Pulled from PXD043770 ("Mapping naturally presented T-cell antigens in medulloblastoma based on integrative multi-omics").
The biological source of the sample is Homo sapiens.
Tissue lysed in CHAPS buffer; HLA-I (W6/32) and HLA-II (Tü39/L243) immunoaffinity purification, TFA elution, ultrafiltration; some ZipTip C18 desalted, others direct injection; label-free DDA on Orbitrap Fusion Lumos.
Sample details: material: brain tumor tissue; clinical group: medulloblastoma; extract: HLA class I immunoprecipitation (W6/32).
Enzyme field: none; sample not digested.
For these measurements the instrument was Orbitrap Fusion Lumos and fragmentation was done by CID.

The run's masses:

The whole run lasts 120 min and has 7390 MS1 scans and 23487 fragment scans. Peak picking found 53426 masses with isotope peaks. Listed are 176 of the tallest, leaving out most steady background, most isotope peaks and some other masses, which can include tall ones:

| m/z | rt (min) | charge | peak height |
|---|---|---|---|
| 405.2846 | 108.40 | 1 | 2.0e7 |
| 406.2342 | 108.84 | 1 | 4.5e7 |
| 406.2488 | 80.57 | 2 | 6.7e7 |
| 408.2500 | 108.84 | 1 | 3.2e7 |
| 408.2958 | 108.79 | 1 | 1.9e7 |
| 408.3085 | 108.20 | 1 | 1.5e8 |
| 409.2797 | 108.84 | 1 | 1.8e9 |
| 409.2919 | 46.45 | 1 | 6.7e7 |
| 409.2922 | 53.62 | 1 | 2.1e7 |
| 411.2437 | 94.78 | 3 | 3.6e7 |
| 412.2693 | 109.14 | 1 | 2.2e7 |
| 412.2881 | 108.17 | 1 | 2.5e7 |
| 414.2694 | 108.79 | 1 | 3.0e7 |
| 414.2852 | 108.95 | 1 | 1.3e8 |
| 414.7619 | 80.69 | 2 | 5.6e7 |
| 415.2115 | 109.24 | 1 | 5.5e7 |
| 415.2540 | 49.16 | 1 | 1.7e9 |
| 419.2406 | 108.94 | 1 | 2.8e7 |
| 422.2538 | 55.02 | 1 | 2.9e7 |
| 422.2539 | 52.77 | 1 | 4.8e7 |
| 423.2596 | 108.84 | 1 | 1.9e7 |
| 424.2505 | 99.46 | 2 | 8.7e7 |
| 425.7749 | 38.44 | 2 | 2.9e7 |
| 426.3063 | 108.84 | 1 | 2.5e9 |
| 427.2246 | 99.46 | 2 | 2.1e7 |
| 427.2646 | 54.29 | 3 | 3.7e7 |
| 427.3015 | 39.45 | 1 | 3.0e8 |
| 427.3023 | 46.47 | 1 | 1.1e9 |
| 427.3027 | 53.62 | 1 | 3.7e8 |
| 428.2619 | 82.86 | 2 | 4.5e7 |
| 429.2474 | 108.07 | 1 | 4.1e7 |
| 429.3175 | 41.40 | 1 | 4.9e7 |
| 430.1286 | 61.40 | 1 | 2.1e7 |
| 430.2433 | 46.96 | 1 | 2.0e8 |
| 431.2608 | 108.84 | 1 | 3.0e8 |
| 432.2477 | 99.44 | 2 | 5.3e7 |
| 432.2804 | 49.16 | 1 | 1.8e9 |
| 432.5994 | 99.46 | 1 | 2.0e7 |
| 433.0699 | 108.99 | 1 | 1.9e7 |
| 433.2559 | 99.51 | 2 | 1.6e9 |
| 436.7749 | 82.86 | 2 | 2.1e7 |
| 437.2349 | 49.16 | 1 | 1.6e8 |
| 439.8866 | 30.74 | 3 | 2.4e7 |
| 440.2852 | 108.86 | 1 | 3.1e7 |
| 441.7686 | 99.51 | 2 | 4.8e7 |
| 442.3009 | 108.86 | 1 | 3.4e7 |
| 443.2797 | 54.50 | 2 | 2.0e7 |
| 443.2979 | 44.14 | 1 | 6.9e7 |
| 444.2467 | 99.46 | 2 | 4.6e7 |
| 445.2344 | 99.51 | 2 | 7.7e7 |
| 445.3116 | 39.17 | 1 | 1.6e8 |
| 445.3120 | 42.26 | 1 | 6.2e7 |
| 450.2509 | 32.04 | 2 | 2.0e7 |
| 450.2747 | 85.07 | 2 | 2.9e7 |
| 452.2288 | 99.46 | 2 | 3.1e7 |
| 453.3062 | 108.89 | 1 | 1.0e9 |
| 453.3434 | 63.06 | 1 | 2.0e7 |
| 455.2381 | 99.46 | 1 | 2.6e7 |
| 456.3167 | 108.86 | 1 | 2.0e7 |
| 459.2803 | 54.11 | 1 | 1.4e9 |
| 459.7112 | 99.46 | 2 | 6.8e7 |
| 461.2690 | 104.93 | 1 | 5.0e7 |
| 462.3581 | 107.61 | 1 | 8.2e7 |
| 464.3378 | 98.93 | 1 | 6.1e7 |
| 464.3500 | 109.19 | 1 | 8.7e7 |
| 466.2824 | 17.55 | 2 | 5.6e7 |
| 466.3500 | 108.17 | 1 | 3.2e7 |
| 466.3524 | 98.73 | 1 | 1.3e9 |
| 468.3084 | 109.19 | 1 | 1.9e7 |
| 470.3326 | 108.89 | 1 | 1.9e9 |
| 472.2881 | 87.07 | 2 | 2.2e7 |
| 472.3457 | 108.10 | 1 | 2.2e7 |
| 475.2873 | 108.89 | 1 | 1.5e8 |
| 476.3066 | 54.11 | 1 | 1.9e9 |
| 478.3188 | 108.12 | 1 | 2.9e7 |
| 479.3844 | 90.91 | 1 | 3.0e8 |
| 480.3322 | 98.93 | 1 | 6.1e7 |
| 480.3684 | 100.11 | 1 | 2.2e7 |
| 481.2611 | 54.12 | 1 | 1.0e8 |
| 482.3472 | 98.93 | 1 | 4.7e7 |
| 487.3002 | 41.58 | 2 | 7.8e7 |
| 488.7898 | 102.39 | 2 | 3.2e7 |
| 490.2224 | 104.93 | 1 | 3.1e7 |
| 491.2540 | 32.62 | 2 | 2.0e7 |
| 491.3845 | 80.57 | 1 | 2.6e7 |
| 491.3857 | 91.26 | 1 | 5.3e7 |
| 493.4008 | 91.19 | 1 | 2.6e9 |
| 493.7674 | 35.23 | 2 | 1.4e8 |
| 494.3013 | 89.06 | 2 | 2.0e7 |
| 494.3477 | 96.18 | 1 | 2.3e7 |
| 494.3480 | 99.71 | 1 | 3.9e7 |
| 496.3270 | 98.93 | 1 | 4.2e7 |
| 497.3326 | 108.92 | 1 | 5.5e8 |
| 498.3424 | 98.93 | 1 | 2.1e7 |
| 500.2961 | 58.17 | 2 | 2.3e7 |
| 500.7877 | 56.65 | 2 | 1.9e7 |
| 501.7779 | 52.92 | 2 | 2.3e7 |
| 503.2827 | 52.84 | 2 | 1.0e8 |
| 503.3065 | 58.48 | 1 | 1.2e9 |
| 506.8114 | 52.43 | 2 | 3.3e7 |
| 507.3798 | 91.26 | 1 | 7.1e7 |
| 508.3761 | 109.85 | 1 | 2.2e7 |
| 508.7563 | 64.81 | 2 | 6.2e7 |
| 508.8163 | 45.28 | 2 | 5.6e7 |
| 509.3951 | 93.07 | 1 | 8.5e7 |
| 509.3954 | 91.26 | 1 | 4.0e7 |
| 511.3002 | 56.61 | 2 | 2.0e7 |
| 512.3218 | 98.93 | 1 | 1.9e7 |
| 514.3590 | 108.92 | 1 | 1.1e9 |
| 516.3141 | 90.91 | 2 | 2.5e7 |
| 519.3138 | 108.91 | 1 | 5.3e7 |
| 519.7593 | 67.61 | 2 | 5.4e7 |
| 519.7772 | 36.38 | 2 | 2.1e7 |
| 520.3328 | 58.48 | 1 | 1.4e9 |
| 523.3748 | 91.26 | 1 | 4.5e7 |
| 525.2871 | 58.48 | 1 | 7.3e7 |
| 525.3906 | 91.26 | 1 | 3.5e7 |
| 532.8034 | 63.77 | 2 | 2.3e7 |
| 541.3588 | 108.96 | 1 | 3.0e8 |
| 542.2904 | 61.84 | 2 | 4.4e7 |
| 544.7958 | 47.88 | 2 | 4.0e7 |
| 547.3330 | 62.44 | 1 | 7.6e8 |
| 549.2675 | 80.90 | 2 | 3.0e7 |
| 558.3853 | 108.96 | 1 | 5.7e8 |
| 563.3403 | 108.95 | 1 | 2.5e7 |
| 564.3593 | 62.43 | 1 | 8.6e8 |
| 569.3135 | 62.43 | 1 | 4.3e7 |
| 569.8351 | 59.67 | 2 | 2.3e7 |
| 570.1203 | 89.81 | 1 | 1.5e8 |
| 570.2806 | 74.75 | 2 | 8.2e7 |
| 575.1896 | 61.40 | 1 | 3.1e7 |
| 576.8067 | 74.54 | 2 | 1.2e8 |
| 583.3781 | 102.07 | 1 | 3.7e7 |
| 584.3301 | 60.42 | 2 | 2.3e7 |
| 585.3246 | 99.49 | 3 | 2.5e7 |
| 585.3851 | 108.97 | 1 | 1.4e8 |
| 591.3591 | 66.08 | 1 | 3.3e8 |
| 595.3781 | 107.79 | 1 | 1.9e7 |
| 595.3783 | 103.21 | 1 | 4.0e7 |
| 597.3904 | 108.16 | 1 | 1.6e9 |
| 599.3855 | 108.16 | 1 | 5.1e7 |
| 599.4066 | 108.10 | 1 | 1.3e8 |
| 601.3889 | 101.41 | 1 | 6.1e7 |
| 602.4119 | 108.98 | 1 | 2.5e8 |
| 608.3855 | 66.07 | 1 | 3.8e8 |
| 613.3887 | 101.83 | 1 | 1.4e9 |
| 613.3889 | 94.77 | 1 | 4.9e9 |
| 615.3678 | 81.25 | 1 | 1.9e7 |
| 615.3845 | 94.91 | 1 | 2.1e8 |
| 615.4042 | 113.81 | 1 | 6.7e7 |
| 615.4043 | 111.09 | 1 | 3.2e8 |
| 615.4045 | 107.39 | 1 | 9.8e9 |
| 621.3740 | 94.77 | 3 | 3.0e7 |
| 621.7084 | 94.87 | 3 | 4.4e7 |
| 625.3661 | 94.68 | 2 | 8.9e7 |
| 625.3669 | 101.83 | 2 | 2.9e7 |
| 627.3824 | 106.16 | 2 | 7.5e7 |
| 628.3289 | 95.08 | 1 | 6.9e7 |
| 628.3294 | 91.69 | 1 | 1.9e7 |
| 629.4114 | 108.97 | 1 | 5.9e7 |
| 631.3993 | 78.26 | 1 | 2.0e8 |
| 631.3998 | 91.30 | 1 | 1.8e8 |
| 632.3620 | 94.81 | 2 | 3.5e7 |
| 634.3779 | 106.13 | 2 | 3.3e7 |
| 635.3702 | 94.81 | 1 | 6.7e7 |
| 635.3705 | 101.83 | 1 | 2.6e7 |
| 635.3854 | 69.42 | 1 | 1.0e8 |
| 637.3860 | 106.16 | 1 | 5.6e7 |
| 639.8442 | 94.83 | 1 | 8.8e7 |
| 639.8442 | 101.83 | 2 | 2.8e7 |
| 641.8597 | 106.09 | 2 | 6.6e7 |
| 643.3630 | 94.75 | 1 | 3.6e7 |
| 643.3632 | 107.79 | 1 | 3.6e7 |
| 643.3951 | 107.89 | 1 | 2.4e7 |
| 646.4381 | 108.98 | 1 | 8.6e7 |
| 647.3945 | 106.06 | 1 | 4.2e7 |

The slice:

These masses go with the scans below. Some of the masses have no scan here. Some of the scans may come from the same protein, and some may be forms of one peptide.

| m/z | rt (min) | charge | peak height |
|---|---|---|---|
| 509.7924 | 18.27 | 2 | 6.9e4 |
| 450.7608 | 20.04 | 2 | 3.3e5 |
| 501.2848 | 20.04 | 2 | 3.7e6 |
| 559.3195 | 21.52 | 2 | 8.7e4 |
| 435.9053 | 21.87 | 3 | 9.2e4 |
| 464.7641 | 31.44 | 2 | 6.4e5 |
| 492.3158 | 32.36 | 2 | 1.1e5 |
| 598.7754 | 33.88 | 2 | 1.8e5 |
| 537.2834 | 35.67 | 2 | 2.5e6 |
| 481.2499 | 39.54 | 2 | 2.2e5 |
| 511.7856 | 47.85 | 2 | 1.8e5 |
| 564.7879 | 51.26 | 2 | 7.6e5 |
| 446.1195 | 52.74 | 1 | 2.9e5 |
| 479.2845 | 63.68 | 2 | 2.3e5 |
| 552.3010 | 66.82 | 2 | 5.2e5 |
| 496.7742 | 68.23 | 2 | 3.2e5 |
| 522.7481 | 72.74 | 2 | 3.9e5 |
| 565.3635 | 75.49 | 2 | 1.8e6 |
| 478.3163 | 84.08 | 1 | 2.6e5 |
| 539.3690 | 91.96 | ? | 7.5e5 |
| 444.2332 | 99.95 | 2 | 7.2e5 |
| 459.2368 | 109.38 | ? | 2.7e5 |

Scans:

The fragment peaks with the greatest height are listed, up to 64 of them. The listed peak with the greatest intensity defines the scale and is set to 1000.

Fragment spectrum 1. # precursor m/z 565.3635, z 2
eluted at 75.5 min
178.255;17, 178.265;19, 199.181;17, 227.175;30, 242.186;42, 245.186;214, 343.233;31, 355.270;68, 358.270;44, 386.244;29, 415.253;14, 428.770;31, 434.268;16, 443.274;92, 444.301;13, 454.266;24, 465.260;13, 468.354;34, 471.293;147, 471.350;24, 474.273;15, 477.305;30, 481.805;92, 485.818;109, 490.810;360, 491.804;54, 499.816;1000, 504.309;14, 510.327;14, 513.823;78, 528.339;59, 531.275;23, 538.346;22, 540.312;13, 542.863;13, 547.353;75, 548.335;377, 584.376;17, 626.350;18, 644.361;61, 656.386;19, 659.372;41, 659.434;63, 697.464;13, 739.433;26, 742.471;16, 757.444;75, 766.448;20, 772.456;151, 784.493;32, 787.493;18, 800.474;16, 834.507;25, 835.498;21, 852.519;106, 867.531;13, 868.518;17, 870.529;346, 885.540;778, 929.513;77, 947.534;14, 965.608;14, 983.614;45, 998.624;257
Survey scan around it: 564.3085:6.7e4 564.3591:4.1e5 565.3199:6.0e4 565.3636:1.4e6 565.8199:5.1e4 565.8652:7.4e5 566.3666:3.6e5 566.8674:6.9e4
Hits:
* KTLQSTLLLL (98%)
Peaks accounted for:
227.18 → y2-H2O
245.19 → y2
343.23 → b3
358.27 → y3
415.25 → STLL internal
434.27 → b8-H2O²⁺
443.27 → b8²⁺
454.27 → b4-NH3
471.29 → b4
471.35 → y4
490.81 → b9-H2O²⁺
499.82 → b9²⁺
540.31 → b5-H2O
659.37 → b6
659.43 → y6
772.46 → b7
787.49 → y7
867.53 → b8-H2O
868.52 → b8-NH3
885.54 → b8
983.61 → y9-H2O
998.62 → b9

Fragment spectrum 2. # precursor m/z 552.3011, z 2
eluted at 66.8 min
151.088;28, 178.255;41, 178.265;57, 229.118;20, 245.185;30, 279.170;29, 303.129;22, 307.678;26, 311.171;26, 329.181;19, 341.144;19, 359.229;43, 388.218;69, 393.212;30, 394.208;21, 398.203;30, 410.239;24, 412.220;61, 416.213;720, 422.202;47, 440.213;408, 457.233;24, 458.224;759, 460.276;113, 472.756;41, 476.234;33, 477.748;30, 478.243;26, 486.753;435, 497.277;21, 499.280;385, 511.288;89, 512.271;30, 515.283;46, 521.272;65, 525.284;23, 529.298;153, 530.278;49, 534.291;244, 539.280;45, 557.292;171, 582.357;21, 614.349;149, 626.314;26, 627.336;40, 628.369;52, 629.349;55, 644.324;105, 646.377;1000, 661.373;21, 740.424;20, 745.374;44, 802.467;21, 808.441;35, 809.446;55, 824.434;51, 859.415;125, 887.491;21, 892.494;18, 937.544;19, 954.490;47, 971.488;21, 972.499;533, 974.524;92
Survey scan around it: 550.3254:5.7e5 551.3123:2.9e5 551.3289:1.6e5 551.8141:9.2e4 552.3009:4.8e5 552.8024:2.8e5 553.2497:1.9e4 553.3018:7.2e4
Hits:
* ETAGVVSTNLI (99%)
Peaks accounted for:
245.19 → y2
303.13 → STN internal
311.17 → TNL-H2O internal
329.18 → TNL internal
341.14 → b4-H2O
359.23 → y3
416.21 → STNL internal
440.21 → b5-H2O
458.22 → b5
460.28 → y4
529.30 → y5-H2O
530.28 → y5-NH3
539.28 → b6-H2O
557.29 → b6
626.31 → b7-H2O
628.37 → y6-H2O
629.35 → y6-NH3
644.32 → b7
646.38 → y6
745.37 → b8
802.47 → y8
859.42 → b9
954.49 → b10-H2O
972.50 → b10

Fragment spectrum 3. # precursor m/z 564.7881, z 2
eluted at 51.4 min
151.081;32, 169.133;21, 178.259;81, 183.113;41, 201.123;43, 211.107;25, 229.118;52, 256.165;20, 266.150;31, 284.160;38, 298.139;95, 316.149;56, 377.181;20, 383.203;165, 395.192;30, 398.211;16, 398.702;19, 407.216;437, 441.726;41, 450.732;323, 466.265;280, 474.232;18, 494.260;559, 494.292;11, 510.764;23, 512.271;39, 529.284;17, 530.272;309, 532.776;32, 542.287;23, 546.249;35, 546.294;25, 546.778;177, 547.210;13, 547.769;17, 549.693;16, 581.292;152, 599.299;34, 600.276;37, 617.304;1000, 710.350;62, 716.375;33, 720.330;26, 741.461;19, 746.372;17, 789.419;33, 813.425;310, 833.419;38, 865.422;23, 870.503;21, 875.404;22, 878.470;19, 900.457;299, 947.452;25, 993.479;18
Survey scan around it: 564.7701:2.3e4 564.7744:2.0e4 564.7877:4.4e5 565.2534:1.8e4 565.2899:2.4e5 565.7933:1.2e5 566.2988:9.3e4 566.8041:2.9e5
Hits:
* EVSPVSFHQV (99%)
Peaks accounted for:
201.12 → a2
211.11 → b2-H2O
229.12 → b2
266.15 → VSP-H2O internal
284.16 → VSP internal
298.14 → b3-H2O
316.15 → b3
383.20 → y3
395.19 → b4-H2O
398.21 → y7-H2O²⁺
398.70 → y7-NH3²⁺
407.22 → y7²⁺
441.73 → y8-H2O²⁺
450.73 → y8²⁺
494.26 → b5-H2O
512.27 → b5
530.27 → y4
581.29 → b6-H2O
599.30 → b6
600.28 → y5-NH3
617.30 → y5
716.38 → y6
746.37 → b7
813.43 → y7
865.42 → b8-H2O
900.46 → y8
993.48 → b9-H2O

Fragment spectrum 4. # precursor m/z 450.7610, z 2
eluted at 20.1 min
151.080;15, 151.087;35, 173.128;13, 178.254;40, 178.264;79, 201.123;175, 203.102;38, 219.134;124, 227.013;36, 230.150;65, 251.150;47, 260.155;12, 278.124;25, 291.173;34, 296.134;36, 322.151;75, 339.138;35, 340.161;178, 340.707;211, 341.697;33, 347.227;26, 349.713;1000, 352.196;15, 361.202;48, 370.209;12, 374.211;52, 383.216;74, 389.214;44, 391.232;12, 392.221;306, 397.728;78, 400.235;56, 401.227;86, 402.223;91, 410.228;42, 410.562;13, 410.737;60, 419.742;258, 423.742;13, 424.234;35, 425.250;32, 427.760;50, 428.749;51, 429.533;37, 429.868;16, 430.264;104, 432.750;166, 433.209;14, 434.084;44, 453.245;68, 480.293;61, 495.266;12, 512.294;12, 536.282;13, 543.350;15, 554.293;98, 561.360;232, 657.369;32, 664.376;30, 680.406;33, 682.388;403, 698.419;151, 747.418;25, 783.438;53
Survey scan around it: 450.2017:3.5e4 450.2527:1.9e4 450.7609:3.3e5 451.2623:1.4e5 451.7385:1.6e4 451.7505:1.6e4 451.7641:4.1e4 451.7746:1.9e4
Hits:
* TTHITKTV (99%)
Peaks accounted for:
201.12 → y2-H2O
203.10 → b2
219.13 → y2
230.15 → TK internal
251.15 → HI internal
322.15 → b3-H2O
340.16 → b3
340.71 → y6-H2O²⁺
341.70 → b6²⁺
347.23 → y3
349.71 → y6²⁺
352.20 → THI internal
383.22 → b7-H2O²⁺
391.23 → y7-H2O²⁺
392.22 → b7²⁺
400.24 → y7²⁺
425.25 → a4
430.26 → y4-H2O
453.25 → b4
480.29 → HITK internal
536.28 → b5-H2O
543.35 → y5-H2O
554.29 → b5
561.36 → y5
664.38 → b6-H2O
680.41 → y6-H2O
682.39 → b6
698.42 → y6
783.44 → b7

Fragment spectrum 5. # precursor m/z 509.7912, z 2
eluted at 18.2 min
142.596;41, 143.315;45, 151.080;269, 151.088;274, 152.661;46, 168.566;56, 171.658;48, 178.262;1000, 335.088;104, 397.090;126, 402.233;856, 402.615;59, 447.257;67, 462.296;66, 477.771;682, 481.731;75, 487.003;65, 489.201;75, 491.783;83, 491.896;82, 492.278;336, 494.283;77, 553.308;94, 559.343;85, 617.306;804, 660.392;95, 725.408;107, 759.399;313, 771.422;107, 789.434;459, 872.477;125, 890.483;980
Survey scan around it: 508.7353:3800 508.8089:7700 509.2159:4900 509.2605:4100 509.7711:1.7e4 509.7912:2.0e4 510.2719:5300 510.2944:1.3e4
Hits:
* KTETPLTTK (99%)
Peaks accounted for:
462.30 → y4
559.34 → y5
660.39 → y6
771.42 → b7
789.43 → y7
872.48 → b8
890.48 → y8

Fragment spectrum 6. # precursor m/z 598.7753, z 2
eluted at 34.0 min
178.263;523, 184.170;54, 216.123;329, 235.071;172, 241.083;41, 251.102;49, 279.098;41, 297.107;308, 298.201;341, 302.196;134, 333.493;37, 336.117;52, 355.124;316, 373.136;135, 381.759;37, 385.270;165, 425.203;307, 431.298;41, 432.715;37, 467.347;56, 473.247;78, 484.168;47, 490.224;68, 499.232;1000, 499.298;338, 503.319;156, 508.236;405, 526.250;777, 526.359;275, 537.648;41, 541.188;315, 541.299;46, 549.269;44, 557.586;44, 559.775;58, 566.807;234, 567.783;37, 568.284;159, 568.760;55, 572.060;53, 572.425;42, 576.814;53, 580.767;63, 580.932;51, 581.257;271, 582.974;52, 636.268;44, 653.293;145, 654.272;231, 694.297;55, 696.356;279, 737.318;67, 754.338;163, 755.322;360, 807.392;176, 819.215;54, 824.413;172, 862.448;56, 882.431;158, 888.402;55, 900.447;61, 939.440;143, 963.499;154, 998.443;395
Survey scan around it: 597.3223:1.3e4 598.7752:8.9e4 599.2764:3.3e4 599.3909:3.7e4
Hits:
* QEDQGLTKDY (99%)
Peaks accounted for:
241.08 → b2-NH3
279.10 → y2-H2O
297.11 → y2
355.12 → b3-H2O
373.14 → b3
425.20 → y3
484.17 → b4-NH3
499.23 → b9-H2O²⁺
508.24 → b9²⁺
526.25 → y4
541.19 → b5-NH3
653.29 → b6-H2O
654.27 → b6-NH3
696.36 → y6
754.34 → b7-H2O
755.32 → b7-NH3
807.39 → y7-NH3
824.41 → y7
882.43 → b8-H2O
900.45 → b8
939.44 → y8
998.44 → b9-NH3

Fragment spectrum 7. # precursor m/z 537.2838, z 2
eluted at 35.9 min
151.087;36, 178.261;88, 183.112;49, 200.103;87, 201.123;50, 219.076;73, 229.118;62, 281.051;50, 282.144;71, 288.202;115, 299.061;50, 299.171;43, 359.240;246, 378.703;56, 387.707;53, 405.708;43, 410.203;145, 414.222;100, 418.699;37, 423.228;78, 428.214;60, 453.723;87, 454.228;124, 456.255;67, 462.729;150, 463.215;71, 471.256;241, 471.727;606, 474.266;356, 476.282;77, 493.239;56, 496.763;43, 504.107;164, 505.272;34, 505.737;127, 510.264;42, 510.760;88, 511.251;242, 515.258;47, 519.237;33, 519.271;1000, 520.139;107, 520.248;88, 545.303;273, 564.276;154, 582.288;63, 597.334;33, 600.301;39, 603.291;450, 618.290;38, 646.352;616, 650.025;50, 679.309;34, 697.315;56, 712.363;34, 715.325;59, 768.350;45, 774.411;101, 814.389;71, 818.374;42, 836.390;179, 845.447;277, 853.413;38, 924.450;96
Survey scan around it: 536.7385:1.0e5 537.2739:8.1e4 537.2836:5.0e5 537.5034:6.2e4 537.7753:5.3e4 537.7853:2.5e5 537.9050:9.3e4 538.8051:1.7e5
Hits:
* EVAQTADARL (99%)
Peaks accounted for:
200.10 → AQ internal
201.12 → a2
229.12 → b2
282.14 → b3-H2O
288.20 → y2
299.17 → VAQ internal
359.24 → y3
378.70 → y7-H2O²⁺
387.71 → y7²⁺
410.20 → b4-H2O
414.22 → y8-H2O²⁺
423.23 → y8²⁺
428.21 → b4
456.26 → y4-H2O
462.73 → b9-H2O²⁺
474.27 → y4
511.25 → b5-H2O
545.30 → y5
582.29 → b6-H2O
600.30 → b6
646.35 → y6
697.32 → b7-H2O
715.33 → b7
768.35 → b8-H2O
774.41 → y7
845.45 → y8
924.45 → b9-H2O
Probably co-isolated: VRAEM(+15.99)PNQL (2+), giving y4 471.26, b5 603.29, y5 618.29, b7 814.39, y7 818.37

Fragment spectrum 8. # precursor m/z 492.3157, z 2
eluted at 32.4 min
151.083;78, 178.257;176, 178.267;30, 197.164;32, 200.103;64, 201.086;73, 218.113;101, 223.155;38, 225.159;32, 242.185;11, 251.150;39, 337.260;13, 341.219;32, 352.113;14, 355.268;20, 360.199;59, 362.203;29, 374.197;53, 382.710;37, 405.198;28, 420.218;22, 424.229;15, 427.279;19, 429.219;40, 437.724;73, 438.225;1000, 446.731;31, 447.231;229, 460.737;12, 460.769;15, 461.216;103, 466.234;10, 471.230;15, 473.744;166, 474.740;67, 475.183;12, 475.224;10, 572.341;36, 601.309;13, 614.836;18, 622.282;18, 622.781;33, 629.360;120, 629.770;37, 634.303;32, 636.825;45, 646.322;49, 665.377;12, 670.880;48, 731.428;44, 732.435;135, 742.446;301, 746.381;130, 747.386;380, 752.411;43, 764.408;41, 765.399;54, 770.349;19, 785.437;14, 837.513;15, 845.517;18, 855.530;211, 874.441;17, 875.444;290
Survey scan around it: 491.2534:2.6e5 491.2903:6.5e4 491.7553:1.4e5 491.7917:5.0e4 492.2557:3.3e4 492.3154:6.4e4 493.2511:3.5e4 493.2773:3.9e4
Hits:
* KLLGPISQK (99%)
Peaks accounted for:
225.16 → b2-NH3
242.19 → b2
337.26 → b3-H2O
355.27 → b3
362.20 → y3
572.34 → y5
629.36 → y6
742.45 → y7
837.51 → b8
855.53 → y8

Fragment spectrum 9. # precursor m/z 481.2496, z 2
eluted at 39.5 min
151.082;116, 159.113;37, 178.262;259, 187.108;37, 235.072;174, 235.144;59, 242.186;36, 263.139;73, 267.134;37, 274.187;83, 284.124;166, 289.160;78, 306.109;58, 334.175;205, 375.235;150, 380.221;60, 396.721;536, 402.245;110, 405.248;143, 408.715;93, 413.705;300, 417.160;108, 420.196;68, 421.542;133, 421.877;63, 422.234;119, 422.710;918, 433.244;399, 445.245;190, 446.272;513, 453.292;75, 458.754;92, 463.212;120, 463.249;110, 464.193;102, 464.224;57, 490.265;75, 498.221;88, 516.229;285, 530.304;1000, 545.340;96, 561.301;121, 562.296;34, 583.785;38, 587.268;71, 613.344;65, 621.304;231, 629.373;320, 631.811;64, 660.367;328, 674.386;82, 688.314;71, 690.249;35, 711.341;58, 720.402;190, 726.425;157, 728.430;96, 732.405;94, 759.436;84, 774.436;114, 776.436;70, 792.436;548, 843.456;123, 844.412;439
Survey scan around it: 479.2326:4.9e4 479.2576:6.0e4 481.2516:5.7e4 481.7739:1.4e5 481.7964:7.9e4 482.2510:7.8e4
Hits:
* DSVDVATRV (99%)
Peaks accounted for:
274.19 → y2
284.12 → b3-H2O
375.24 → y3
380.22 → y7²⁺
413.71 → b8-H2O²⁺
417.16 → b4
422.71 → b8²⁺
446.27 → y4
498.22 → b5-H2O
516.23 → b5
545.34 → y5
587.27 → b6
660.37 → y6
688.31 → b7
759.44 → y7
844.41 → b8

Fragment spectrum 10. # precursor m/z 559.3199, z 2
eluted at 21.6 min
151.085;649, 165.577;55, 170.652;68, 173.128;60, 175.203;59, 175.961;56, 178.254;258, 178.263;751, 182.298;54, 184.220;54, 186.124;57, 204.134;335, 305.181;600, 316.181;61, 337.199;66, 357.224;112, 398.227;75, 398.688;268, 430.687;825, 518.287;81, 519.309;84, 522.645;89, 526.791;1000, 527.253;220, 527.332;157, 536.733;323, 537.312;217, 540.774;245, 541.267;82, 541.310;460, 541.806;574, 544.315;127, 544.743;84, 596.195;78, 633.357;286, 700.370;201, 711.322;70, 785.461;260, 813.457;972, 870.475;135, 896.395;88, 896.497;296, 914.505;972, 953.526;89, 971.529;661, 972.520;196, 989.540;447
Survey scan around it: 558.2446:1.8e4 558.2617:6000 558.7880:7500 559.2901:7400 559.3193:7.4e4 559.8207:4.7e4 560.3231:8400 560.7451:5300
Hits:
* SLRQGGTLTGK (98%)
Peaks accounted for:
173.13 → a2
186.12 → y2-H2O
204.13 → y2
305.18 → y3
357.22 → b3
398.23 → b8-H2O²⁺
519.31 → y5
633.36 → y7
700.37 → b7
785.46 → a8
813.46 → b8
896.50 → b9-H2O
914.51 → b9
953.53 → b10-H2O
971.53 → b10

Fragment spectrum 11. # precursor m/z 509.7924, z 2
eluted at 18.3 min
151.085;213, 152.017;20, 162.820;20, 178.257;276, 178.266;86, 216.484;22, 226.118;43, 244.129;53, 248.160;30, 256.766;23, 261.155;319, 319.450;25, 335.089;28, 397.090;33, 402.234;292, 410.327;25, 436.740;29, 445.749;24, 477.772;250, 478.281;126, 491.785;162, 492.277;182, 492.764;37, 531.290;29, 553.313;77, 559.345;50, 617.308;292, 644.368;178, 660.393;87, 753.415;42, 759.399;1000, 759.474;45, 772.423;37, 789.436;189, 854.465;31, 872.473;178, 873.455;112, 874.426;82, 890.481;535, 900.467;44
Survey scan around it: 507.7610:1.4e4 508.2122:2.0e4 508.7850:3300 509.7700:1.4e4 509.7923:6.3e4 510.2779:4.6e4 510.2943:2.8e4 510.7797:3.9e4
Same precursor as scan 5 and at about the same time. Shared peaks include scan 5's b8, y5, y6, y7 and y8.
Hits:
* KTETPLTTK (99%)
Peaks accounted for:
248.16 → y2
436.74 → b8²⁺
445.75 → y8²⁺
559.35 → y5
660.39 → y6
753.42 → b7-H2O
789.44 → y7
854.47 → b8-H2O
872.47 → b8
873.46 → y8-NH3
890.48 → y8

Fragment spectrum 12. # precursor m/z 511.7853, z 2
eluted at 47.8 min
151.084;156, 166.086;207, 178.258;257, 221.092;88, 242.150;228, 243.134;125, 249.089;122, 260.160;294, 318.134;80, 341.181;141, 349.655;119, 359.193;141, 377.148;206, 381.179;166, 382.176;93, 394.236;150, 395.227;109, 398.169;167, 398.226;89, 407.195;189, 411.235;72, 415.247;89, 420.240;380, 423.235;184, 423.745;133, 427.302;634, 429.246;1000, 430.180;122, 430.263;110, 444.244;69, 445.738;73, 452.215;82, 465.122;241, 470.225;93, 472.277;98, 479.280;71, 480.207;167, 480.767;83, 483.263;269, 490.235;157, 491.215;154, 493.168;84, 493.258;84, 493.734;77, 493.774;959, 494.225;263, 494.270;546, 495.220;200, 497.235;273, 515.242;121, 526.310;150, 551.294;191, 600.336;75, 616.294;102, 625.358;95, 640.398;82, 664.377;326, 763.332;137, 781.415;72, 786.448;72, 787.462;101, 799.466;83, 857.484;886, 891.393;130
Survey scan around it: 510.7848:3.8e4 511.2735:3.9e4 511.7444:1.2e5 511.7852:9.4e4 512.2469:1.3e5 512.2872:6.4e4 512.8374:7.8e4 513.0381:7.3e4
Hits:
* GTTVIQTRF (99%)
Peaks accounted for:
166.09 → y1
341.18 → b4-H2O
359.19 → b4
420.24 → b8-H2O²⁺
423.24 → y3
423.75 → y7-H2O²⁺
429.25 → b8²⁺
472.28 → b5
551.29 → y4
600.34 → b6
664.38 → y5
857.48 → b8
Probably co-isolated: ETANVTM(+15.99)QL (2+), giving y2 260.16, y3 407.20, b5 515.24, b6 616.29, b7 763.33, b8 891.39

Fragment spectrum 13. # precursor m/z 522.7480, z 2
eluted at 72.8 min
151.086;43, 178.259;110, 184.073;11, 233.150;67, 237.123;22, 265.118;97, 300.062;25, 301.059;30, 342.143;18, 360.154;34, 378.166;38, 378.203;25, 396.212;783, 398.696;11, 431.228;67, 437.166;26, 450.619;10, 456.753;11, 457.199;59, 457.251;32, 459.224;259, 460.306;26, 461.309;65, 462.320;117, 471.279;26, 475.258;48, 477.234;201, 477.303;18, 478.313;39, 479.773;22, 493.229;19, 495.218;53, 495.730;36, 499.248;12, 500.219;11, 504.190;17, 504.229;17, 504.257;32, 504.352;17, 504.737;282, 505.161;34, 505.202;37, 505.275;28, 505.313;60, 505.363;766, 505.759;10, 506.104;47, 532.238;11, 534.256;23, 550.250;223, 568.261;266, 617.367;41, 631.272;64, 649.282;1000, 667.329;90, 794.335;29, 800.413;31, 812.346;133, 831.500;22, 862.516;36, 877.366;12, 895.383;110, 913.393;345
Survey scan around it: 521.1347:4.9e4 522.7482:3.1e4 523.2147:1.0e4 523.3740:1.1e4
Hits:
* ETFVGDYTL (99%)
Peaks accounted for:
233.15 → y2
237.12 → YT-CO internal
265.12 → YT internal
360.15 → b3-H2O
378.17 → b3
378.20 → y3-H2O
396.21 → y3
437.17 → GDYT internal
459.22 → b4-H2O
477.23 → b4
493.23 → y4-H2O
534.26 → b5
550.25 → y5-H2O
568.26 → y5
631.27 → b6-H2O
649.28 → b6
667.33 → y6
794.34 → b7-H2O
812.35 → b7
895.38 → b8-H2O
913.39 → b8

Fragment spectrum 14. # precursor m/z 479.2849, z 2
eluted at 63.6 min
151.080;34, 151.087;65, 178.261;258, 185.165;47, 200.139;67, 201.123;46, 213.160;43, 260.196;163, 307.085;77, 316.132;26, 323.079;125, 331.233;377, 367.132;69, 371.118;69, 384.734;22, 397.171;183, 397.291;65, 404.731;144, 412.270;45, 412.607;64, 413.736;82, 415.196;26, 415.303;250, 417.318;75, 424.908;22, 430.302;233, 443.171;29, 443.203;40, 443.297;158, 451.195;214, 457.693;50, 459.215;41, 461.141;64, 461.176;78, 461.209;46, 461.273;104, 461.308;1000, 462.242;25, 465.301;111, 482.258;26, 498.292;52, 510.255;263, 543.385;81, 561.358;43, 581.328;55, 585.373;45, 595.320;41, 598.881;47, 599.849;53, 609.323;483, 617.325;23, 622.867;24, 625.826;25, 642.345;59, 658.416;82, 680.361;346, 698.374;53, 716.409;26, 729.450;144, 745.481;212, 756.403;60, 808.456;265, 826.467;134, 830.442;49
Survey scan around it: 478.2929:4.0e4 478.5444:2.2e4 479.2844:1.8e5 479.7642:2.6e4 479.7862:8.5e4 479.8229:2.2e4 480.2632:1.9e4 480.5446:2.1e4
Hits:
* IDALDVAKL (90%)
Peaks accounted for:
201.12 → a2
260.20 → y2
331.23 → y3
404.73 → b8-H2O²⁺
413.74 → b8²⁺
430.30 → y4
510.26 → b5-H2O
609.32 → b6-H2O
658.42 → y6
680.36 → b7-H2O
698.37 → b7
729.45 → y7
808.46 → b8-H2O
826.47 → b8

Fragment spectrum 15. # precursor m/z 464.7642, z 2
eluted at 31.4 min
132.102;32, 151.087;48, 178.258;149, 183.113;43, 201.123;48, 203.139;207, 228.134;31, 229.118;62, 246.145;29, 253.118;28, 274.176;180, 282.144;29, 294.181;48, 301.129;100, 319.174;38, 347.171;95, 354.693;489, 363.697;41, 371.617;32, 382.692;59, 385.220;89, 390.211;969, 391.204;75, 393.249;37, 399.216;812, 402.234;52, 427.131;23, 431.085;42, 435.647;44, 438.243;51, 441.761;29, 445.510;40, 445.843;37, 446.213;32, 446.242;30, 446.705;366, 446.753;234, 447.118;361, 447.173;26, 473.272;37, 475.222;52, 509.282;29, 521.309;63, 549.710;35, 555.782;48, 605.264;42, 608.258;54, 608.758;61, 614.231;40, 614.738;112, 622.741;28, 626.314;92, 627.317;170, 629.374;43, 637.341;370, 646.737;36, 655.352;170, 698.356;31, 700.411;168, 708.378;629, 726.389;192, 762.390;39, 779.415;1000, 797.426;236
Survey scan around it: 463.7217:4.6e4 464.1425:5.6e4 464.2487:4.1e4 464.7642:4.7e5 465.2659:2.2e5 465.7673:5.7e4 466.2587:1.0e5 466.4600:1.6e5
Hits:
* EVARAQAAL (99%)
Peaks accounted for:
132.10 → y1
201.12 → a2
203.14 → y2
229.12 → b2
274.18 → y3
282.14 → b3-H2O
319.17 → b6-H2O²⁺
354.69 → b7-H2O²⁺
363.70 → b7²⁺
390.21 → b8-H2O²⁺
399.22 → b8²⁺
402.23 → y4
438.24 → b4-H2O
473.27 → y5
509.28 → b5-H2O
629.37 → y6
637.34 → b6-H2O
655.35 → b6
700.41 → y7
708.38 → b7-H2O
726.39 → b7
779.42 → b8-H2O
797.43 → b8

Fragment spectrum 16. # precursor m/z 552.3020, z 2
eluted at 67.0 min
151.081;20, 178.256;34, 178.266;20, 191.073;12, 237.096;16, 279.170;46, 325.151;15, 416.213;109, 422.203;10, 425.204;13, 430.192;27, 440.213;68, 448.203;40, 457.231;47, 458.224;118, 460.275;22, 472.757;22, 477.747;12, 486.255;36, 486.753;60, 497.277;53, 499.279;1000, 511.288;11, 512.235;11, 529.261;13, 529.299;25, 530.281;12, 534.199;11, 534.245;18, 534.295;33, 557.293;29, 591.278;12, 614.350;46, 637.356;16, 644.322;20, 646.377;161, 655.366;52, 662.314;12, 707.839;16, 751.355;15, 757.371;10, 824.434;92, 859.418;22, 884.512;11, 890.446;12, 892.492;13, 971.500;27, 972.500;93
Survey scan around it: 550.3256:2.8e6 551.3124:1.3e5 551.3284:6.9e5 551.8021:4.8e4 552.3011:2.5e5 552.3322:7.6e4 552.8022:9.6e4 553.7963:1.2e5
Same precursor as scan 2 and at about the same time. Recurring here: that scan's b5, b6, b7, b9, b10, y4 and y6.
Hits:
* ETAGVVSTNLI (99%)
Peaks accounted for:
416.21 → STNL internal
440.21 → b5-H2O
458.22 → b5
460.28 → y4
529.30 → y5-H2O
530.28 → y5-NH3
557.29 → b6
644.32 → b7
646.38 → y6
859.42 → b9
972.50 → b10

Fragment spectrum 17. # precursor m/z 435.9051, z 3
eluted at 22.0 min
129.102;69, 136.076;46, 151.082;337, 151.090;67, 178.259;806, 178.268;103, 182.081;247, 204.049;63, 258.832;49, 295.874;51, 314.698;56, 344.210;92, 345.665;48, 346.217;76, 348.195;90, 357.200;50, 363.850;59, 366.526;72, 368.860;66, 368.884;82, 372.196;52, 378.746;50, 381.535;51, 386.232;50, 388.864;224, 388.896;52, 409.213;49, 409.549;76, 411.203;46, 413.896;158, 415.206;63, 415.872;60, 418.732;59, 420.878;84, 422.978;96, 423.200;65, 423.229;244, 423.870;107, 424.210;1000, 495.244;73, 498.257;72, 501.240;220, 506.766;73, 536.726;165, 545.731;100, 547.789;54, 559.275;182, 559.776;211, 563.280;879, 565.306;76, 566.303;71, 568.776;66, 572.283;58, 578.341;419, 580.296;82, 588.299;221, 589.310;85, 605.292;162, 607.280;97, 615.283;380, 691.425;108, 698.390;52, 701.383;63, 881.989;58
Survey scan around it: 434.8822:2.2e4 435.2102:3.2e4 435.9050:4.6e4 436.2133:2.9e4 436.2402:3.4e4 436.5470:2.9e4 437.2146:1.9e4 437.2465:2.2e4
Hits:
* RTNENIQRFK (99%)
Peaks accounted for:
129.10 → y1-H2O
344.21 → a3
346.22 → y5²⁺
372.20 → b3
498.26 → b8-NH3²⁺
501.24 → b4
506.77 → b8²⁺
566.30 → y9-H2O²⁺
578.34 → y4
580.30 → b9²⁺
615.28 → b5
691.43 → y5

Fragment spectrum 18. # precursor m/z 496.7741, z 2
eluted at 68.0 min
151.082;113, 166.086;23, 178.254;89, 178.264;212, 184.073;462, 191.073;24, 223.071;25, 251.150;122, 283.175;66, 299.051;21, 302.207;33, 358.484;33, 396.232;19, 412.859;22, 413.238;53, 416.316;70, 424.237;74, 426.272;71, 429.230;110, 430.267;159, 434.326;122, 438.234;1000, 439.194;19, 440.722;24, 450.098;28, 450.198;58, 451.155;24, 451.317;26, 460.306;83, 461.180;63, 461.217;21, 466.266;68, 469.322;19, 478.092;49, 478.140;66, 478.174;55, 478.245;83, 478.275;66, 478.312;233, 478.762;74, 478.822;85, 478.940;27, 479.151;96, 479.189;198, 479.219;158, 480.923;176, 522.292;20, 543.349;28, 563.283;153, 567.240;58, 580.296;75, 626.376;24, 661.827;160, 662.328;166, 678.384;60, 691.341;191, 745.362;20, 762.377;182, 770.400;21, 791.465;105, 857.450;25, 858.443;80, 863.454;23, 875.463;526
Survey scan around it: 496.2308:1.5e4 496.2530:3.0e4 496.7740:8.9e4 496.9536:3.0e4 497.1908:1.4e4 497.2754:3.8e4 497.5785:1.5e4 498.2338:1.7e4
Hits:
* NTAYIQAIV (99%)
Peaks accounted for:
302.21 → y3
413.24 → y4-NH3
426.27 → IQAI internal
430.27 → y4
450.20 → b4
543.35 → y5
563.28 → b5
691.34 → b6
762.38 → b7
857.45 → b8-H2O
858.44 → b8-NH3
875.46 → b8

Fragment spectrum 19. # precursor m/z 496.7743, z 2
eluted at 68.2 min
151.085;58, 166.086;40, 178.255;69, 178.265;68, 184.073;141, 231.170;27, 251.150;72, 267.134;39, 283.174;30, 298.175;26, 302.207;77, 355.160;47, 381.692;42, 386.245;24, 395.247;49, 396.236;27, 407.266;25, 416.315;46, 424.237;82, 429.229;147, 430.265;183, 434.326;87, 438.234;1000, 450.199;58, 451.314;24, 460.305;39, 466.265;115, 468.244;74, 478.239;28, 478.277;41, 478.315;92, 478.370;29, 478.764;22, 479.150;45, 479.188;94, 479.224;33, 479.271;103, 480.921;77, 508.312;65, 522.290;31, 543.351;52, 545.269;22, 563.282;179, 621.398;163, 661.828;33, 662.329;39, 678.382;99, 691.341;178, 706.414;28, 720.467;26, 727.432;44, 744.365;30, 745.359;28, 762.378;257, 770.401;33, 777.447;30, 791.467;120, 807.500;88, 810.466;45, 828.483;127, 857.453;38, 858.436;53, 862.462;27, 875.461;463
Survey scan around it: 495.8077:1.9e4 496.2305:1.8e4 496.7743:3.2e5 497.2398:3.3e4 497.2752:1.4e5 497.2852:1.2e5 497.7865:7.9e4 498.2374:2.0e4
The same precursor as scan 18 and at about the same time. Recurring here: scan 18's b4, b5, b6, b7, b8, y3, y4 and y5.
Hits:
* NTAYIQAIV (99%)
Peaks accounted for:
231.17 → y2
302.21 → y3
430.27 → y4
450.20 → b4
543.35 → y5
545.27 → b5-H2O
563.28 → b5
691.34 → b6
706.41 → y6
744.37 → b7-H2O
762.38 → b7
777.45 → y7
857.45 → b8-H2O
858.44 → b8-NH3
875.46 → b8
Probably co-isolated: GESVLKLTF (2+), giving y1 166.09, y2 267.13, y4 508.31, y5 621.40, y6 720.47, b7 727.43, y7 807.50, b8 828.48

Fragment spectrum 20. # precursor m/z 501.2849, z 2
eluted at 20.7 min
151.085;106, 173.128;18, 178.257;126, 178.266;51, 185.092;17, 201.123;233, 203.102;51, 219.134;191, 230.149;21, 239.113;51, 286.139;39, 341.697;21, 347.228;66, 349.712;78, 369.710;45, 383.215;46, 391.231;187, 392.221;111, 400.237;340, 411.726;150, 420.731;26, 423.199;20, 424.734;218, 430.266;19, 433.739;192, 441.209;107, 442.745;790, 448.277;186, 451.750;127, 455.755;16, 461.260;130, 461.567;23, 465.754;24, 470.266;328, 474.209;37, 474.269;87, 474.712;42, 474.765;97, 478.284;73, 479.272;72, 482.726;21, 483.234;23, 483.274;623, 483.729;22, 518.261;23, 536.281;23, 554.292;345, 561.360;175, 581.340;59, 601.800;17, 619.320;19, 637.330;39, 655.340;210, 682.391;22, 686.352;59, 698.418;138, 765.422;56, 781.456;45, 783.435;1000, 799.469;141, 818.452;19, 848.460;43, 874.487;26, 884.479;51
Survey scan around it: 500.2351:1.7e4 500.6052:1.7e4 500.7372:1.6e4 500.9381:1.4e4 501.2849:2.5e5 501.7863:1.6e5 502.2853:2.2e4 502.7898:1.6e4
Relative to scan 4, the neutral mass is about 101.05 Da heavier. Recurring here: that scan's b2, y2, y3, y5, y6, y6²⁺ and y7²⁺. Shifted by that mass, divided by the ion's charge: that scan's b3 to 441.21 (b4 here), b4 to 554.29 (b5 here), b5 to 655.34 (b6 here), b6 to 783.44 (b7 here), b6²⁺ to 392.22 (b7²⁺ here).
Hits:
* TTTHITKTV (99%)
Peaks accounted for:
185.09 → b2-H2O
201.12 → y2-H2O
203.10 → b2
219.13 → y2
230.15 → TK internal
239.11 → TH internal
286.14 → b3-H2O
347.23 → y3
349.71 → y6²⁺
383.22 → b7-H2O²⁺
391.23 → y7-H2O²⁺
392.22 → b7²⁺
400.24 → y7²⁺
423.20 → b4-H2O
430.27 → y4-H2O
433.74 → b8-H2O²⁺
441.21 → b4
442.75 → b8²⁺
448.28 → y4
536.28 → b5-H2O
554.29 → b5
561.36 → y5
637.33 → b6-H2O
655.34 → b6
698.42 → y6
765.42 → b7-H2O
781.46 → y7-H2O
783.44 → b7
799.47 → y7
884.48 → b8

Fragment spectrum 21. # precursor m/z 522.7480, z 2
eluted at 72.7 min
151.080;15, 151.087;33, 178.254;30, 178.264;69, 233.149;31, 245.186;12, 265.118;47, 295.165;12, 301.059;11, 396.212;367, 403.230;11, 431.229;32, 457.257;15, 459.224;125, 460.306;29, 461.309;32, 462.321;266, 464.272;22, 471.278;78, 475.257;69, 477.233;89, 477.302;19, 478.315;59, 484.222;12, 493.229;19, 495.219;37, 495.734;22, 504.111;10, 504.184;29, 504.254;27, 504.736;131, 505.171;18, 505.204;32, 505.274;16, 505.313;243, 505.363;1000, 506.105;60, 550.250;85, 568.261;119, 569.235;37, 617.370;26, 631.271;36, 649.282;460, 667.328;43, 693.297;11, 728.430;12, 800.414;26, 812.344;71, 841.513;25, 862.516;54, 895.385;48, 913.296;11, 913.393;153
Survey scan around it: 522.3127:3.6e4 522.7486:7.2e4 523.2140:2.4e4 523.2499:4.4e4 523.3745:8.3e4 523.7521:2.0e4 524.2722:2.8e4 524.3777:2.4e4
Same precursor as scan 13 and at about the same time. Recurring here: scan 13's b4, b6, b7, b8, y2, y3, y5 and y6.
Hits:
* ETFVGDYTL (99%)
Peaks accounted for:
233.15 → y2
396.21 → y3
459.22 → b4-H2O
477.23 → b4
493.23 → y4-H2O
550.25 → y5-H2O
568.26 → y5
631.27 → b6-H2O
649.28 → b6
667.33 → y6
812.34 → b7
895.39 → b8-H2O
913.39 → b8

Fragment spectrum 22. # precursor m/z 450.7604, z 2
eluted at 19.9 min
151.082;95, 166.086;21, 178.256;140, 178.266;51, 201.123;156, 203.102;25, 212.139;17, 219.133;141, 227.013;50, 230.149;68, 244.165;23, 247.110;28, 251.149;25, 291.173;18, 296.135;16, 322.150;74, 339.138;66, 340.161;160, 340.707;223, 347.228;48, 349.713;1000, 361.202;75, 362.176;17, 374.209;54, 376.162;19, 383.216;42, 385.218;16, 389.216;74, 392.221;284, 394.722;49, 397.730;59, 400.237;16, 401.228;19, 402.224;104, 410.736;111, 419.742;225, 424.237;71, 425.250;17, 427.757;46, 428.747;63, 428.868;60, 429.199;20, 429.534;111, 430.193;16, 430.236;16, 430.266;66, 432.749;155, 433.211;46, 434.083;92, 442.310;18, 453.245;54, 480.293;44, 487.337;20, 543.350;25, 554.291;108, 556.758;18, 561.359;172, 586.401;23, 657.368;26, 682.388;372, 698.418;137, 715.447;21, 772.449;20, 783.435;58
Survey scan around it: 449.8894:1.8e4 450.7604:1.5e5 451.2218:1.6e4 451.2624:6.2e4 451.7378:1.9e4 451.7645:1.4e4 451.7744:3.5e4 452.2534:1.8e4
The same precursor as scan 4 and at about the same time. Recurring here: that scan's b7, b7²⁺, y2, y3, y5, y6, y6²⁺ and y7²⁺.
Hits:
* TTHITKTV (99%)
Peaks accounted for:
201.12 → y2-H2O
203.10 → b2
212.14 → TK-H2O internal
219.13 → y2
230.15 → TK internal
251.15 → HI internal
322.15 → b3-H2O
340.16 → b3
340.71 → y6-H2O²⁺
347.23 → y3
349.71 → y6²⁺
383.22 → b7-H2O²⁺
392.22 → b7²⁺
400.24 → y7²⁺
425.25 → a4
430.27 → y4-H2O
453.25 → b4
480.29 → HITK internal
543.35 → y5-H2O
554.29 → b5
561.36 → y5
682.39 → b6
698.42 → y6
783.44 → b7

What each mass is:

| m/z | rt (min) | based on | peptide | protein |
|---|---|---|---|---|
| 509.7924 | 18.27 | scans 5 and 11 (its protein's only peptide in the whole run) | KTETPLTTK | LPAR4 (rests on one peptide) |
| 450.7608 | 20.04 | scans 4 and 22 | TTHITKTV | EPB41L2 (or a close relative) |
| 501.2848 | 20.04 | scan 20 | TTTHITKTV | EPB41L2 (or a close relative) |
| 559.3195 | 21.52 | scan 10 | SLRQGGTLTGK | HDAC5 |
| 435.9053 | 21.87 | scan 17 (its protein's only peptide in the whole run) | RTNENIQRFK | RASA1 (rests on one peptide) |
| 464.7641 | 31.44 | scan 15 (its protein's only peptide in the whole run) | EVARAQAAL | CCT6A (rests on one peptide) |
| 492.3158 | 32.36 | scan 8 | KLLGPISQK | HDAC5 |
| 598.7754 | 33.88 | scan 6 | QEDQGLTKDY | PTBP1 |
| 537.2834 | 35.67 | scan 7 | EVAQTADARL | PLCG1 |
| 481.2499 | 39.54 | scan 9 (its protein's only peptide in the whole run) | DSVDVATRV | MADD (rests on one peptide) |
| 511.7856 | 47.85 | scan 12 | GTTVIQTRF | ATP13A3 |
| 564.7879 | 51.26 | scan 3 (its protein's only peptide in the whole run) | EVSPVSFHQV | OGFOD1 (rests on one peptide) |
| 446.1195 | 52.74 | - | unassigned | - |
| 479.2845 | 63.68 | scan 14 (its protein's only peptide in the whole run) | IDALDVAKL | ZNF74 (rests on one peptide) |
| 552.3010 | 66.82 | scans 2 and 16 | ETAGVVSTNLI | HLA-DPB1 |
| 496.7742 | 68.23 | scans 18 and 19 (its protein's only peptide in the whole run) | NTAYIQAIV | DHX40 (rests on one peptide) |
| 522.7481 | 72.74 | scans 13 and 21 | ETFVGDYTL | PLCG1 |
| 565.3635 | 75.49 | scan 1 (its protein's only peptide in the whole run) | KTLQSTLLLL | OGN (rests on one peptide) |
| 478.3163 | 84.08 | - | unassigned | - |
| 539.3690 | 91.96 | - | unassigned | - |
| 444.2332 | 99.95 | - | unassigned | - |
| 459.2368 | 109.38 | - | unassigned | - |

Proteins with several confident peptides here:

- Scans 4, 20 and 22: 2 peptides of Band 4.1-like protein 2 (EPB41L2, O43491). These scans cover residues 937-945 of its 1005 residues. Each could also come from a close relative.
- Scans 7, 13 and 21: 2 peptides of 1-phosphatidylinositol 4,5-bisphosphate phosphodiesterase gamma-1 (PLCG1, P19174). These scans cover residues 589-597 and 928-937 of its 1290 residues.
- Scans 8 and 10: 2 peptides of Histone deacetylase 5 (HDAC5, Q9UQL6). These scans cover residues 406-416 and 766-774 of its 1122 residues.